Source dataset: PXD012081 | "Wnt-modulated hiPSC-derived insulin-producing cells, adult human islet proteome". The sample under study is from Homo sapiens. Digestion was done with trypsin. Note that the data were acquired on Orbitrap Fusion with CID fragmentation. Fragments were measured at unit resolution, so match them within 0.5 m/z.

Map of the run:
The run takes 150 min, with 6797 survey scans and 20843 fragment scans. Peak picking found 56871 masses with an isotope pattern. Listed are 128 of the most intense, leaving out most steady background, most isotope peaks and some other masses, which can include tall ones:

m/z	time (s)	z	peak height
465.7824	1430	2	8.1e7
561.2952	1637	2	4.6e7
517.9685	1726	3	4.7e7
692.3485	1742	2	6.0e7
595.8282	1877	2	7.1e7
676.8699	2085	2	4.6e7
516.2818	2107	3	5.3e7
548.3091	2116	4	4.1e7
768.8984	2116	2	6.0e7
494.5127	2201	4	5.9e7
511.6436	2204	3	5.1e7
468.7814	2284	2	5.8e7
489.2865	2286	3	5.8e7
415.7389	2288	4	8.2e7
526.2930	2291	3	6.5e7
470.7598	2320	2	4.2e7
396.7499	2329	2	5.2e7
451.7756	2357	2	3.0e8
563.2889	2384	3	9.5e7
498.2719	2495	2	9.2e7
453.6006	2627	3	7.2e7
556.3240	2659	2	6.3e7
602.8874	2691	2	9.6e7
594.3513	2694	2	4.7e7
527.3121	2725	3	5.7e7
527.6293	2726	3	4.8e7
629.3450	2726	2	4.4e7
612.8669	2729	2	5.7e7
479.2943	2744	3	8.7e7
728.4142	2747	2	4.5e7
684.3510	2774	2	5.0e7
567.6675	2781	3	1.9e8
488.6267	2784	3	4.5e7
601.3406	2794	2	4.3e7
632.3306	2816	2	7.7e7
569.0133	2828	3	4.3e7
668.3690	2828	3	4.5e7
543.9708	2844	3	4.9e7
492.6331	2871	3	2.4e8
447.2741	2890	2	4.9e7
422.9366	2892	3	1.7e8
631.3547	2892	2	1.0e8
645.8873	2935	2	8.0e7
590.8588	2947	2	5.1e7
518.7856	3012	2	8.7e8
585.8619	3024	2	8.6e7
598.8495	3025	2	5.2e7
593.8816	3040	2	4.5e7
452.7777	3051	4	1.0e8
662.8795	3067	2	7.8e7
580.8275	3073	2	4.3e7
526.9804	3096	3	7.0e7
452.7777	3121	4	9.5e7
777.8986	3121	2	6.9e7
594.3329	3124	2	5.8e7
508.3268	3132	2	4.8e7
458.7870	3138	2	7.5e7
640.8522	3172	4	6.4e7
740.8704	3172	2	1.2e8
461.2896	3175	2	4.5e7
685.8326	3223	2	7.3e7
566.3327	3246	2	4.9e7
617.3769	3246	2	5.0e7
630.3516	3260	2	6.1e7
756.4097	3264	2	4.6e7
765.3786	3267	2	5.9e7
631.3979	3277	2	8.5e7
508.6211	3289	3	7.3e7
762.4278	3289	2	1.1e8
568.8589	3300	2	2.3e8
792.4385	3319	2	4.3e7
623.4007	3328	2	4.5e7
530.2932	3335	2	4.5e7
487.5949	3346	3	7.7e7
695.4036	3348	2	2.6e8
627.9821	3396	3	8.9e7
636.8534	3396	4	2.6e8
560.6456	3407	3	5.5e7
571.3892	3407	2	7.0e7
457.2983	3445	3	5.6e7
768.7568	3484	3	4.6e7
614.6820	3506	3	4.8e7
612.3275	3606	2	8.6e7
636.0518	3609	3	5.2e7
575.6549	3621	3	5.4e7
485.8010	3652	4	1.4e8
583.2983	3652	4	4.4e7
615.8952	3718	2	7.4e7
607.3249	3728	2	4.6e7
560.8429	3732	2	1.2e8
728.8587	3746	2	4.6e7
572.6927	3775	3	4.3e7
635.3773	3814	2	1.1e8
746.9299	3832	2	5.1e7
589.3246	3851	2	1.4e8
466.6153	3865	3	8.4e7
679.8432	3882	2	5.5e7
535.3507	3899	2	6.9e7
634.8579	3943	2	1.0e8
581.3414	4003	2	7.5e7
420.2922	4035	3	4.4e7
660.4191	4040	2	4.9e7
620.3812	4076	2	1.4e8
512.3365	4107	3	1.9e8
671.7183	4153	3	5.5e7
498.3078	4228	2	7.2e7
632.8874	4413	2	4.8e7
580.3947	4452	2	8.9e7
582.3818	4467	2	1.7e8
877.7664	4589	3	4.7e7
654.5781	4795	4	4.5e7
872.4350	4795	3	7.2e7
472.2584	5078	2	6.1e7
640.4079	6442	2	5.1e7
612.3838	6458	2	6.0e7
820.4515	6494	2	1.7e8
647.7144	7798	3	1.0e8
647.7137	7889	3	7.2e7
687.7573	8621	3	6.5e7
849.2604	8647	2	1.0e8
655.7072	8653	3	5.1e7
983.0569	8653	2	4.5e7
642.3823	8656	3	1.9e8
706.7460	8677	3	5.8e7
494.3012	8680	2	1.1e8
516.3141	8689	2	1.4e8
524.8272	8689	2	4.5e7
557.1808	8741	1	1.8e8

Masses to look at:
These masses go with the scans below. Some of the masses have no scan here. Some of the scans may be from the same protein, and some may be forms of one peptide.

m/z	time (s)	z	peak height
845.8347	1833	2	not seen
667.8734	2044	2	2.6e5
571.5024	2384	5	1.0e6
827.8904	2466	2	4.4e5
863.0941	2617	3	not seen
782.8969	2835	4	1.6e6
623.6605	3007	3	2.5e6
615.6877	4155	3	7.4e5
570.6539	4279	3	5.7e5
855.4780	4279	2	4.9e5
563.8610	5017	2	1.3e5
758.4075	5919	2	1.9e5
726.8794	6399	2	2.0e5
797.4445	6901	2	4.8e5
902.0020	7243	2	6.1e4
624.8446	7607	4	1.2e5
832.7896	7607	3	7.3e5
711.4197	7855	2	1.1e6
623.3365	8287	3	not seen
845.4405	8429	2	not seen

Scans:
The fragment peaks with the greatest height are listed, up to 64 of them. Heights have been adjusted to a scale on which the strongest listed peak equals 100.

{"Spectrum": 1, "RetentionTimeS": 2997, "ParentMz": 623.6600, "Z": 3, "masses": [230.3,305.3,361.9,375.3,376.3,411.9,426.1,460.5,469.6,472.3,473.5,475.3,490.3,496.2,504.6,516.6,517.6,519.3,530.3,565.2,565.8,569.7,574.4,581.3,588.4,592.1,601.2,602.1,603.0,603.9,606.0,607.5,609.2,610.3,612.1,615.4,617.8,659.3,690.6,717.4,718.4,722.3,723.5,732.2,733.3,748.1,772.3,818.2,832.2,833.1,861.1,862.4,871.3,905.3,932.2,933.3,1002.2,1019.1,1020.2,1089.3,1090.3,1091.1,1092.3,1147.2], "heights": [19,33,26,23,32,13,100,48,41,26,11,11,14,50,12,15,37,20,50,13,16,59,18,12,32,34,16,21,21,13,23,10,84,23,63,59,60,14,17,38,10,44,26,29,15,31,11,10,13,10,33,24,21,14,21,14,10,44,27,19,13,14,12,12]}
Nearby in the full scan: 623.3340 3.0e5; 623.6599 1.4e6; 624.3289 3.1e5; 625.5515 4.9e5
Sequence: (+229.16)-LEHLQSAENQDSLR
Confidence: very strong, 99%
Source protein: Stonin-1 (STON1, Q9Y6Q2)
What each peak is:
305.3 → b3++
361.9 → b4++
375.3 → y3
426.1 → b5++
469.6 → b6++
472.3 → b2
490.3 → y4
504.6 → b7++
569.7 → b8++
574.4 → y10++
581.3 → a3
601.2 → y5-NH3
609.2 → b3
610.3 → b3 isotope
617.8 → p-H2O+++
722.3 → b4
723.5 → b4 isotope
732.2 → y6
733.3 → y6 isotope
748.1 → b11++
861.1 → y7
932.2 → y8
933.3 → y8 isotope
1019.1 → y9
1020.2 → y9 isotope
1147.2 → y10

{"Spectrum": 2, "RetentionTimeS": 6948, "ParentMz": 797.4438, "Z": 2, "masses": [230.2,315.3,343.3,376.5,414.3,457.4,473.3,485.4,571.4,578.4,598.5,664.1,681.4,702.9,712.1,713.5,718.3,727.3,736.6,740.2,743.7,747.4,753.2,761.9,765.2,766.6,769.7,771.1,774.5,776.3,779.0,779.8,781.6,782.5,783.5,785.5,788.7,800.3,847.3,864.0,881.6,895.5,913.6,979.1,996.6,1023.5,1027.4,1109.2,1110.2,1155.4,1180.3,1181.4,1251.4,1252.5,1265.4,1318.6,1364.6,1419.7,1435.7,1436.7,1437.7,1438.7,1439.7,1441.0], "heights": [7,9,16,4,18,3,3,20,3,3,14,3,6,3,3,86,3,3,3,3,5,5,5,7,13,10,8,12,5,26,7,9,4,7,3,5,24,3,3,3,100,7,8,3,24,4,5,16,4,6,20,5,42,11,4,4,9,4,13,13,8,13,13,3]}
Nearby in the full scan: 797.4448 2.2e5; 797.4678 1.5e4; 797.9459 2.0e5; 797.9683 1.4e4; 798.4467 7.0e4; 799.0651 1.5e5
Sequence: (+229.16)-IAAIDSLNQYTR
Confidence: very strong, 99%
Source protein: Kynurenine--oxoglutarate transaminase 3 (KYAT3, Q6YP21)
What each peak is:
315.3 → a1
343.3 → b1
414.3 → b2
457.4 → a3
485.4 → b3
598.5 → b4
681.4 → y5
713.5 → b5
782.5 → b6-H2O
783.5 → b6-H2O isotope
788.7 → p-H2O++
800.3 → b6
881.6 → y7
895.5 → b7-H2O
913.6 → b7
996.6 → y8
1251.4 → y11
1252.5 → y11 isotope
1318.6 → b10
1419.7 → b11

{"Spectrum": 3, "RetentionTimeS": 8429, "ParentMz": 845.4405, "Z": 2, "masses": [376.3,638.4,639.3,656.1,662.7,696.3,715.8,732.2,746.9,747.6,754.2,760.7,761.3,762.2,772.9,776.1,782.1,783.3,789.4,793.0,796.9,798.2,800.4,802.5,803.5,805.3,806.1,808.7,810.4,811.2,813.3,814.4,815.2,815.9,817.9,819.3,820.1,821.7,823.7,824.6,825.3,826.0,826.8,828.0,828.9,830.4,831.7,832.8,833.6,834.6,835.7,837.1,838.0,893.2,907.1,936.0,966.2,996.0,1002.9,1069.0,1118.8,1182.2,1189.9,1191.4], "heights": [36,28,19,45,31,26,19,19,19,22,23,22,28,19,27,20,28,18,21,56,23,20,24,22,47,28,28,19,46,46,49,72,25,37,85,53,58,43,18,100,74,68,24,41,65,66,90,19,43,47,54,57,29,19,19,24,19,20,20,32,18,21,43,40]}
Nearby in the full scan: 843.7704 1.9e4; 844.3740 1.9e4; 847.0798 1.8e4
Sequence: none found

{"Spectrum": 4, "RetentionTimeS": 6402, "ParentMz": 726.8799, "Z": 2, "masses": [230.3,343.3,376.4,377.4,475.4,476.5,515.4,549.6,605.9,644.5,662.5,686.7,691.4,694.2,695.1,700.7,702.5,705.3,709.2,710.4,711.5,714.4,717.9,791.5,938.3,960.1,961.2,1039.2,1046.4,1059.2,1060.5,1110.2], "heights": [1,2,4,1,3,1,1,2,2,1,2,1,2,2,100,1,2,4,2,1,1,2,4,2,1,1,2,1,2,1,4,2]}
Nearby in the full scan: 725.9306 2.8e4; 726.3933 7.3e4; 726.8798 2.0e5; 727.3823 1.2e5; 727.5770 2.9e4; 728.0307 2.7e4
Sequence: (+229.16)-IATFPGM(+15.99)WER
Confidence: strong, 90%
Source protein: Kynurenine--oxoglutarate transaminase 3 (KYAT3, Q6YP21)
What each peak is:
662.5 → b4
717.9 → p-H2O++

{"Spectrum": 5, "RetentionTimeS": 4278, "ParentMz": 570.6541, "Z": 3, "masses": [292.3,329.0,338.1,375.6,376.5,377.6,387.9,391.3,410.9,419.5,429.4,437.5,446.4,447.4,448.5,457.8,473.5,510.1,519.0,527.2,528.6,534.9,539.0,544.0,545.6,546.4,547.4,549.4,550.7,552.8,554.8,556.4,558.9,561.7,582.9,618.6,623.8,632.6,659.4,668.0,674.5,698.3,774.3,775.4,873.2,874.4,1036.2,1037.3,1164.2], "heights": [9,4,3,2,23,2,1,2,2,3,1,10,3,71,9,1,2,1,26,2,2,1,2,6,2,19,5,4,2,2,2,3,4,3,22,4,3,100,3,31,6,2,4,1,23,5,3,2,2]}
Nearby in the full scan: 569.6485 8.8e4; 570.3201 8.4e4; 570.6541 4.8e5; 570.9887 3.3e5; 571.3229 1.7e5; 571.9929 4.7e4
Sequence: (+229.16)-ENSVDVYQVAK(+229.16)
Confidence: very strong, 99%
Source protein: Receptor-type tyrosine-protein phosphatase zeta (PTPRZ1, P23471)
What each peak is:
376.5 → y1
377.6 → y1 isotope
419.5 → y5++
437.5 → b6++
447.4 → y2
448.5 → y2 isotope
519.0 → b7++
546.4 → y3
547.4 → y3 isotope
582.9 → b8++
632.6 → b9++
659.4 → b4
668.0 → b10++
674.5 → y4
774.3 → b5
775.4 → b5 isotope
873.2 → b6
874.4 → b6 isotope

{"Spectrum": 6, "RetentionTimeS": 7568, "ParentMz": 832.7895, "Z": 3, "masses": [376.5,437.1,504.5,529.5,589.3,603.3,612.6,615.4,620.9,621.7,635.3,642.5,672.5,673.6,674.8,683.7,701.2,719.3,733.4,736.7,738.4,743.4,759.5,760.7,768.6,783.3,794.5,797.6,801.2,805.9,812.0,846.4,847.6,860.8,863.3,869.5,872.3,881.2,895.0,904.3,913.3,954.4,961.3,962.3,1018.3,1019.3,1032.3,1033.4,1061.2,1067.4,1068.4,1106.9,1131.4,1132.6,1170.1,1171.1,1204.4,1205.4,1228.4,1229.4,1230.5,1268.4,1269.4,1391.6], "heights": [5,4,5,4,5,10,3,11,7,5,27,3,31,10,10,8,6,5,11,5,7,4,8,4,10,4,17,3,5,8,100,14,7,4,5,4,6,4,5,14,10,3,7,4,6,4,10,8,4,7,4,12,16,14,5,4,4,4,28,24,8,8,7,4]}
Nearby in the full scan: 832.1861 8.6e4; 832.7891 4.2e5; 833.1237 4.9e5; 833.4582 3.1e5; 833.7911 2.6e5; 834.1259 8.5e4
Sequence: (+229.16)-LGELTM(+15.99)QLHPVADSSPAGAK(+229.16)
Confidence: very strong, 99%
Source protein: BPTF-associated chromatin complex component 1 (BACC1, Q8IXM2)
What each peak is:
672.5 → y5
673.6 → y5 isotope
733.4 → b11++
743.4 → b5
768.6 → b12++
846.4 → y7
872.3 → b6-H2O
904.3 → b15-NH3++ or b15-H2O++
913.3 → b15++
1018.3 → b7
1019.3 → b7 isotope
1032.3 → y9
1033.4 → y9 isotope
1131.4 → y10 or b8
1228.4 → y11
1229.4 → y11 isotope
1268.4 → b9
1269.4 → b9 isotope

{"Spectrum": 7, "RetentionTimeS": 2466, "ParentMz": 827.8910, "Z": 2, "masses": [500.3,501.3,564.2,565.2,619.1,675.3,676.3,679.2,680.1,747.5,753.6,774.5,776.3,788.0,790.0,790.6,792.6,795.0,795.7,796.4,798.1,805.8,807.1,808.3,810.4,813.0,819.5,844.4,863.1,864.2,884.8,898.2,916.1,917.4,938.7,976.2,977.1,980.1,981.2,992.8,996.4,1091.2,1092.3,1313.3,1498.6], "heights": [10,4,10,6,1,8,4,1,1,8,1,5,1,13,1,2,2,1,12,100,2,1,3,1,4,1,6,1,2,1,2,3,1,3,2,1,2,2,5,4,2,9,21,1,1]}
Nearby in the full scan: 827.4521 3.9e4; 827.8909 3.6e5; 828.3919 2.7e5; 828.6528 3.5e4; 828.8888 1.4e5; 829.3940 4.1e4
Sequence: (+229.16)-LC(+57.02)GDTSLN(+0.98)NM(+15.99)QR
Confidence: weak, 45%
Competing matches: (+229.16)-LC(+57.02)GDTSLNNM(+15.99)Q(+0.98)R, very weak, 5%
Source protein: Importin-5 (IPO5, O00410), if the peptide is right
What each peak is under the best match:
564.2 → y4
675.3 → b4
676.3 → b4 isotope
819.5 → p-NH3++
1091.2 → b8

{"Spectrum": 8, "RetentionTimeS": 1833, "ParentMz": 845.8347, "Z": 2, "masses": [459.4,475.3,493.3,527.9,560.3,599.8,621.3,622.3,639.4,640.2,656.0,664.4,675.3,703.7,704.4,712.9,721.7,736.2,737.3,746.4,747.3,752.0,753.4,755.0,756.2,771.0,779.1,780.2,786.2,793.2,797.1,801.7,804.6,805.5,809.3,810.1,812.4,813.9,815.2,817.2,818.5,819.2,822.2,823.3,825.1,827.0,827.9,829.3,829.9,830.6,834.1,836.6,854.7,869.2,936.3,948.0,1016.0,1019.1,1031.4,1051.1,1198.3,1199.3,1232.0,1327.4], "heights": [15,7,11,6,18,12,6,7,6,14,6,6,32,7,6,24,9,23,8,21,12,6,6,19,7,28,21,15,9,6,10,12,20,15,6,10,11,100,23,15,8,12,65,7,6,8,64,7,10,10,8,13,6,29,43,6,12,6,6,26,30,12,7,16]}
Sequence: (+229.16)-TQTDFNDM(+15.99)EDDD
Confidence: very strong, 99%
Source protein: Importin-5 (IPO5, O00410)
What each peak is:
560.3 → b3
640.2 → y5
675.3 → b4
755.0 → y6
756.2 → y6 isotope
822.2 → b5
823.3 → b5 isotope
836.6 → p-H2O++
869.2 → y7
936.3 → b6
1016.0 → y8
1198.3 → b8
1199.3 → b8 isotope
1232.0 → y10
1327.4 → b9

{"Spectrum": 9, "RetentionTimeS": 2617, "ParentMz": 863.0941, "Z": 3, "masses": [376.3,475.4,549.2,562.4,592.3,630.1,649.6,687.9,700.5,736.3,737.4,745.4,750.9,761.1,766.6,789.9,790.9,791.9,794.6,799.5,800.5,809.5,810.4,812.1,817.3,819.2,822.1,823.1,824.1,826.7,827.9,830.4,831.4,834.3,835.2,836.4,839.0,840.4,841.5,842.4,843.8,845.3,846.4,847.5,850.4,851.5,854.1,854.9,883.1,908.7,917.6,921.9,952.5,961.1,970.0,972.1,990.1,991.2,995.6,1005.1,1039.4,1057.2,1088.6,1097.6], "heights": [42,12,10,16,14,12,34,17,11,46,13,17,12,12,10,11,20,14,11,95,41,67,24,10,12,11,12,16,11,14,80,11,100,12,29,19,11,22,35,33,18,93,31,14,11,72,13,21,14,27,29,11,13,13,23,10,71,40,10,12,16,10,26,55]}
Sequence: (+229.16)-QSDGQTGSPQNSNSSFSSSVK(+229.16)
Confidence: very strong, 99%
Source protein: Putative Polycomb group protein ASXL2 (ASXL2, Q76L83)
What each peak is:
376.3 → y1
475.4 → y2
562.4 → y3
630.1 → y10++
649.6 → y4
736.3 → y5
737.4 → y5 isotope
745.4 → b5
750.9 → y12++
799.5 → y13++
809.5 → b14++
917.6 → b16-H2O++
921.9 → y16++
970.0 → b17++
1057.2 → b19++
1097.6 → b20-H2O++

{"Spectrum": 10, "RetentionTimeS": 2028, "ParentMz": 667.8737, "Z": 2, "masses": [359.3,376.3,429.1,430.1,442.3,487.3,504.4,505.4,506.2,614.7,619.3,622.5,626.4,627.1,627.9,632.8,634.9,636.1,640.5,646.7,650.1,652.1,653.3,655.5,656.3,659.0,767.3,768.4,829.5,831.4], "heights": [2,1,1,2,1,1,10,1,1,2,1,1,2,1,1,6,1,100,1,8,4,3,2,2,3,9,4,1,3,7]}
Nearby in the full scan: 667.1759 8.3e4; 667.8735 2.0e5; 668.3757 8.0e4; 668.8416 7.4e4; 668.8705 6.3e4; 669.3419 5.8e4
Sequence: (+229.16)-EM(+15.99)PIDQK(+229.16)
Confidence: strong, 90%
Source protein: Stonin-1 (STON1, Q9Y6Q2)
What each peak is:
504.4 → y2
505.4 → y2 isotope
659.0 → p-H2O++
829.5 → y5
831.4 → b5

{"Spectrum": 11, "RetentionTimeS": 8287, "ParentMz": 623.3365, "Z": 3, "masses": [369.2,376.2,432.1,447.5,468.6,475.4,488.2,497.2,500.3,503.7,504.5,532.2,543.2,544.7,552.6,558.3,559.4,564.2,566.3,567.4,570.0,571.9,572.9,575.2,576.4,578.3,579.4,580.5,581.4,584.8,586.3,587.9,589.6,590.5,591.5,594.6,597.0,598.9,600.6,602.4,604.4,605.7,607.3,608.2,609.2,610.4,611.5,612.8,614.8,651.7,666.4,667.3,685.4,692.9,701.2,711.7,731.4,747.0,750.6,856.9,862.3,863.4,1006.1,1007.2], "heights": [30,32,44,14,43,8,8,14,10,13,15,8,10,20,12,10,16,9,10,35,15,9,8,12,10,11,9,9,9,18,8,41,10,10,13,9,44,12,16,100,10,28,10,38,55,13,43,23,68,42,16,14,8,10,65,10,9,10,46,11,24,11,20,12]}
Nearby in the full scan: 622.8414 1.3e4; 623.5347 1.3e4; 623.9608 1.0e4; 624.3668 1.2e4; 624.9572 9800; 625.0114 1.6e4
Sequence: (+229.16)-DGPC(+57.02)EFAPVVVVPPR
Confidence: very strong, 99%
Source protein: Insulin-like growth factor-binding protein-like 1 (IGFBPL1, Q8WX77)
What each peak is:
369.2 → y3
432.1 → y8++
503.7 → b7++
567.4 → y5
651.7 → b10++
666.4 → y6
685.4 → y12++
701.2 → b11++
750.6 → b12++

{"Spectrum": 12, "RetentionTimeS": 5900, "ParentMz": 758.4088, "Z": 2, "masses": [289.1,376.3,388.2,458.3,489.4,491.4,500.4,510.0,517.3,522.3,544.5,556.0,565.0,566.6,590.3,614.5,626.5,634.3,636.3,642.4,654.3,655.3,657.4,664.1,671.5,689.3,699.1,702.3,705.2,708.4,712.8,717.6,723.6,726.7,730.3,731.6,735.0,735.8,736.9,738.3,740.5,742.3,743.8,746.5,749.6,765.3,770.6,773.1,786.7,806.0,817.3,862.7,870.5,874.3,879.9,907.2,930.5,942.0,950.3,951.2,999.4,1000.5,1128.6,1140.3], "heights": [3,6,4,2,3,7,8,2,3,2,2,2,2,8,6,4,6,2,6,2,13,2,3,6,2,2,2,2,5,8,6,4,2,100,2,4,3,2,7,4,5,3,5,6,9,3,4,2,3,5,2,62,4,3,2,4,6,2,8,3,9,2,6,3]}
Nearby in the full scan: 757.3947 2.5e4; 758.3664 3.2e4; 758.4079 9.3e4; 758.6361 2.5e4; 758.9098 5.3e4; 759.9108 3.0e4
Sequence: (+42.01)-M(+15.99)VVEHPEFLK(+229.16)
Confidence: very strong, 99%
Source protein: Gelsolin (GSN, P06396)
What each peak is:
289.1 → b2
376.3 → y1
388.2 → b3
489.4 → y2
500.4 → y6++
517.3 → b4
654.3 → b5
655.3 → b5 isotope
749.6 → p-H2O++
765.3 → y4
862.7 → y5
999.4 → y6 or a8
1128.6 → y7

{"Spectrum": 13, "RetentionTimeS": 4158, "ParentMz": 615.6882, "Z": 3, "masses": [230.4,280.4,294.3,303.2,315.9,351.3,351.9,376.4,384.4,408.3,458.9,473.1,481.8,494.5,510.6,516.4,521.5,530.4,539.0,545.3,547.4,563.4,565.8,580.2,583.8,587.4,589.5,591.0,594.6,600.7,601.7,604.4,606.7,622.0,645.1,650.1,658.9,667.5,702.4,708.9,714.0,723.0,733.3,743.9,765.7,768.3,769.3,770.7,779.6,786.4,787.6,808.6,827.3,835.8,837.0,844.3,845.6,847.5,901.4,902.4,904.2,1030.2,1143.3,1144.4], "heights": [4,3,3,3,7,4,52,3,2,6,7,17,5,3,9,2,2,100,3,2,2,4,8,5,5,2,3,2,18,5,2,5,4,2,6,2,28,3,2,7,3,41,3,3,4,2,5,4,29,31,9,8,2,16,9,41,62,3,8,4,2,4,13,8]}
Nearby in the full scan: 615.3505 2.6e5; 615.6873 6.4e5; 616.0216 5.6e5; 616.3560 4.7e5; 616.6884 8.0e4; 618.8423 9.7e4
Sequence: (+229.16)-K(+229.16)DLEDQEQLLR
Confidence: very strong, 99%
Source protein: DNA polymerase delta catalytic subunit (POLD1, P28340)
What each peak is:
351.9 → b2++
473.1 → b4++
530.4 → b5++
587.4 → b1
594.6 → b6++
658.9 → b7++
702.4 → b2
723.0 → b8++
779.6 → b9++
786.4 → y6
787.6 → a3
835.8 → b10++
901.4 → y7
902.4 → y7 isotope
1143.3 → y9
1144.4 → y9 isotope

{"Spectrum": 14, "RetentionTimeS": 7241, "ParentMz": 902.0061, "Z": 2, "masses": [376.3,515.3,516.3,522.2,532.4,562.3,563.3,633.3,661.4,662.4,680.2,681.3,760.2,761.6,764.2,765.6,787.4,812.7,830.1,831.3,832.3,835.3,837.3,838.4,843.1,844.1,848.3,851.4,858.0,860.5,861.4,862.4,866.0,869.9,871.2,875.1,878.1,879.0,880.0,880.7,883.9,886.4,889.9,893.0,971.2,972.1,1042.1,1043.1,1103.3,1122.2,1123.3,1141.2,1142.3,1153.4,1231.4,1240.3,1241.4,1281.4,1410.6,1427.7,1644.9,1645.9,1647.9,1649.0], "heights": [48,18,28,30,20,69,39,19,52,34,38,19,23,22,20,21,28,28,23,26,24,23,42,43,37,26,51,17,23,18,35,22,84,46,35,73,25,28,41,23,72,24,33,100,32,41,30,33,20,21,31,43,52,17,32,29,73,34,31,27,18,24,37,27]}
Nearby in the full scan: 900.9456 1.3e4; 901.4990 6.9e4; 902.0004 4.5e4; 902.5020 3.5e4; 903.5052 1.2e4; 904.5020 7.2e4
Sequence: (+229.16)-YESAYQ(+0.98)AVVWK(+229.16)
Confidence: moderate, 80%
Competing matches: (+229.16)-YESAYQAVVWK(+229.16) with an M+1 precursor, very weak, 10%
Source protein: Stonin-1 (STON1, Q9Y6Q2)
What each peak is under the best match:
376.3 → y1
522.2 → b2
562.3 → y2 or y7++
661.4 → y3
680.2 → b4
681.3 → b4 isotope
760.2 → y4
831.3 → y5
843.1 → b5
893.0 → p-H2O++
972.1 → b6
1043.1 → b7
1123.3 → y7
1142.3 → b8
1241.4 → b9
1281.4 → y9
1410.6 → y10
1427.7 → b10

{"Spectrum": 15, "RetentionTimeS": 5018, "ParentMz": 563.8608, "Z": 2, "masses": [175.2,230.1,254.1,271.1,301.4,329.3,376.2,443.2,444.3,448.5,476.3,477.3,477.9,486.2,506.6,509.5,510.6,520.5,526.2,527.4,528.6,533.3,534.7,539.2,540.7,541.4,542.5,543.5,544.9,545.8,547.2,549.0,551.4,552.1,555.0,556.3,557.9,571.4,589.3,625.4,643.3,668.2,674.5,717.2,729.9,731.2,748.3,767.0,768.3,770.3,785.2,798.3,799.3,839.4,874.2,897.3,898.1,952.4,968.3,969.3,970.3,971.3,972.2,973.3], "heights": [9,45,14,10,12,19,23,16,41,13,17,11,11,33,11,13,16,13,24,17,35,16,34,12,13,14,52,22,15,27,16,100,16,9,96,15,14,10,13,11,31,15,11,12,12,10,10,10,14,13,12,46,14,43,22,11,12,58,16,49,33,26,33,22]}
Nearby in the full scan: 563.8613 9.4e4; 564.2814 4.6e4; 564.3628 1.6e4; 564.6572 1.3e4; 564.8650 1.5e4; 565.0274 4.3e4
Sequence: (+229.16)-VNLSPVIR
Confidence: very strong, 98%
Source protein: Coiled-coil domain-containing protein 71 (CCDC71, Q8IV32)
What each peak is:
175.2 → y1
271.1 → y2-NH3
329.3 → b1
443.2 → b2
539.2 → b3-NH3
555.0 → p-H2O++
556.3 → b3
571.4 → y5
625.4 → b4-H2O
643.3 → b4
798.3 → y7
799.3 → y7 isotope
839.4 → b6
952.4 → b7

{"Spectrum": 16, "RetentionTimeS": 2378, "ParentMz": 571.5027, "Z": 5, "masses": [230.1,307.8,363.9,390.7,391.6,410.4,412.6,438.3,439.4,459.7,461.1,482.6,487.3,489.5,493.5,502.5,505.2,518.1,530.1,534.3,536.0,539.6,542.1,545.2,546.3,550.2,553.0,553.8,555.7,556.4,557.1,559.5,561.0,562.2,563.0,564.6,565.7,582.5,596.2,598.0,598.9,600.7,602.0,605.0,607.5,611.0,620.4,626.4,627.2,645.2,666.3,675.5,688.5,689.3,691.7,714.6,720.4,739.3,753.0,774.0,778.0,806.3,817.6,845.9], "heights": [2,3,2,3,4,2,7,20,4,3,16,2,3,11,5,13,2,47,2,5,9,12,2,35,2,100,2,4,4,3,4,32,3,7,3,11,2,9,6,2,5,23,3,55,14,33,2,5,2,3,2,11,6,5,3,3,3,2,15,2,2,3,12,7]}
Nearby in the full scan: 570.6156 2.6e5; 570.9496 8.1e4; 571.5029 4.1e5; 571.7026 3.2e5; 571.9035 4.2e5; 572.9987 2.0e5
Sequence: (+229.16)-AHPC(+57.02)LRPEGEQEGEGGPPPRPK(+229.16)
Confidence: very strong, 99%
Source protein: Zinc finger protein 579 (ZNF579, Q8NAF0)
What each peak is:
410.4 → a2
438.3 → b2
439.4 → b2 isotope
461.1 → y6++
489.5 → y7++
502.5 → b11+++
518.1 → y8++
564.6 → b13+++
582.5 → y9++
607.5 → b14+++
611.0 → y10++
675.5 → y11++
753.0 → b11++
817.6 → b12++

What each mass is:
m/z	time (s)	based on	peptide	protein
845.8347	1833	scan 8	(+229.16)-TQTDFNDM(+15.99)EDDD	IPO5
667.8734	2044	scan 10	(+229.16)-EM(+15.99)PIDQK(+229.16)	STON1
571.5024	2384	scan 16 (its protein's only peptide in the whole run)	(+229.16)-AHPC(+57.02)LRPEGEQEGEGGPPPRPK(+229.16)	ZNF579 (rests on one peptide)
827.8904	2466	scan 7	(+229.16)-LC(+57.02)GDTSLN(+0.98)NM(+15.99)QR (only a guess)	IPO5, if the peptide is right
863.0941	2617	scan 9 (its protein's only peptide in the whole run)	(+229.16)-QSDGQTGSPQNSNSSFSSSVK(+229.16)	ASXL2 (rests on one peptide)
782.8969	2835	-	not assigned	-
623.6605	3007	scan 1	(+229.16)-LEHLQSAENQDSLR	STON1
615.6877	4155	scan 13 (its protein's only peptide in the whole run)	(+229.16)-K(+229.16)DLEDQEQLLR	POLD1 (rests on one peptide)
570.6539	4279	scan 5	(+229.16)-ENSVDVYQVAK(+229.16)	PTPRZ1
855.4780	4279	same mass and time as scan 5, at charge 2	(+229.16)-ENSVDVYQVAK(+229.16)	PTPRZ1
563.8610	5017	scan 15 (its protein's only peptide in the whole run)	(+229.16)-VNLSPVIR	CCDC71 (rests on one peptide)
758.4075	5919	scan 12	(+42.01)-M(+15.99)VVEHPEFLK(+229.16)	GSN
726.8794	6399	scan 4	(+229.16)-IATFPGM(+15.99)WER	KYAT3
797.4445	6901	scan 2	(+229.16)-IAAIDSLNQYTR	KYAT3
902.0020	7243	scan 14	(+229.16)-YESAYQ(+0.98)AVVWK(+229.16) (uncertain)	STON1
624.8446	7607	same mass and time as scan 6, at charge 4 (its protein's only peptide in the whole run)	(+229.16)-LGELTM(+15.99)QLHPVADSSPAGAK(+229.16)	BACC1 (rests on one peptide)
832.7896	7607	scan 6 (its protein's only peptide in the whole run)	(+229.16)-LGELTM(+15.99)QLHPVADSSPAGAK(+229.16)	BACC1 (rests on one peptide)
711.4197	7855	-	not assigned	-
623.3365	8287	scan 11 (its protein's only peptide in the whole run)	(+229.16)-DGPC(+57.02)EFAPVVVVPPR	IGFBPL1 (rests on one peptide)
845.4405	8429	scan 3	not assigned	-

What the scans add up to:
- Scans 1, 10 and 14: 3 peptides of Stonin-1 (STON1, Q9Y6Q2). These scans cover residues 213-219, 233-246 and 624-634 of its 735 residues.
- Scans 2 and 4: 2 peptides of Kynurenine--oxoglutarate transaminase 3 (KYAT3, Q6YP21). These scans cover residues 88-99 and 262-271 of its 454 residues.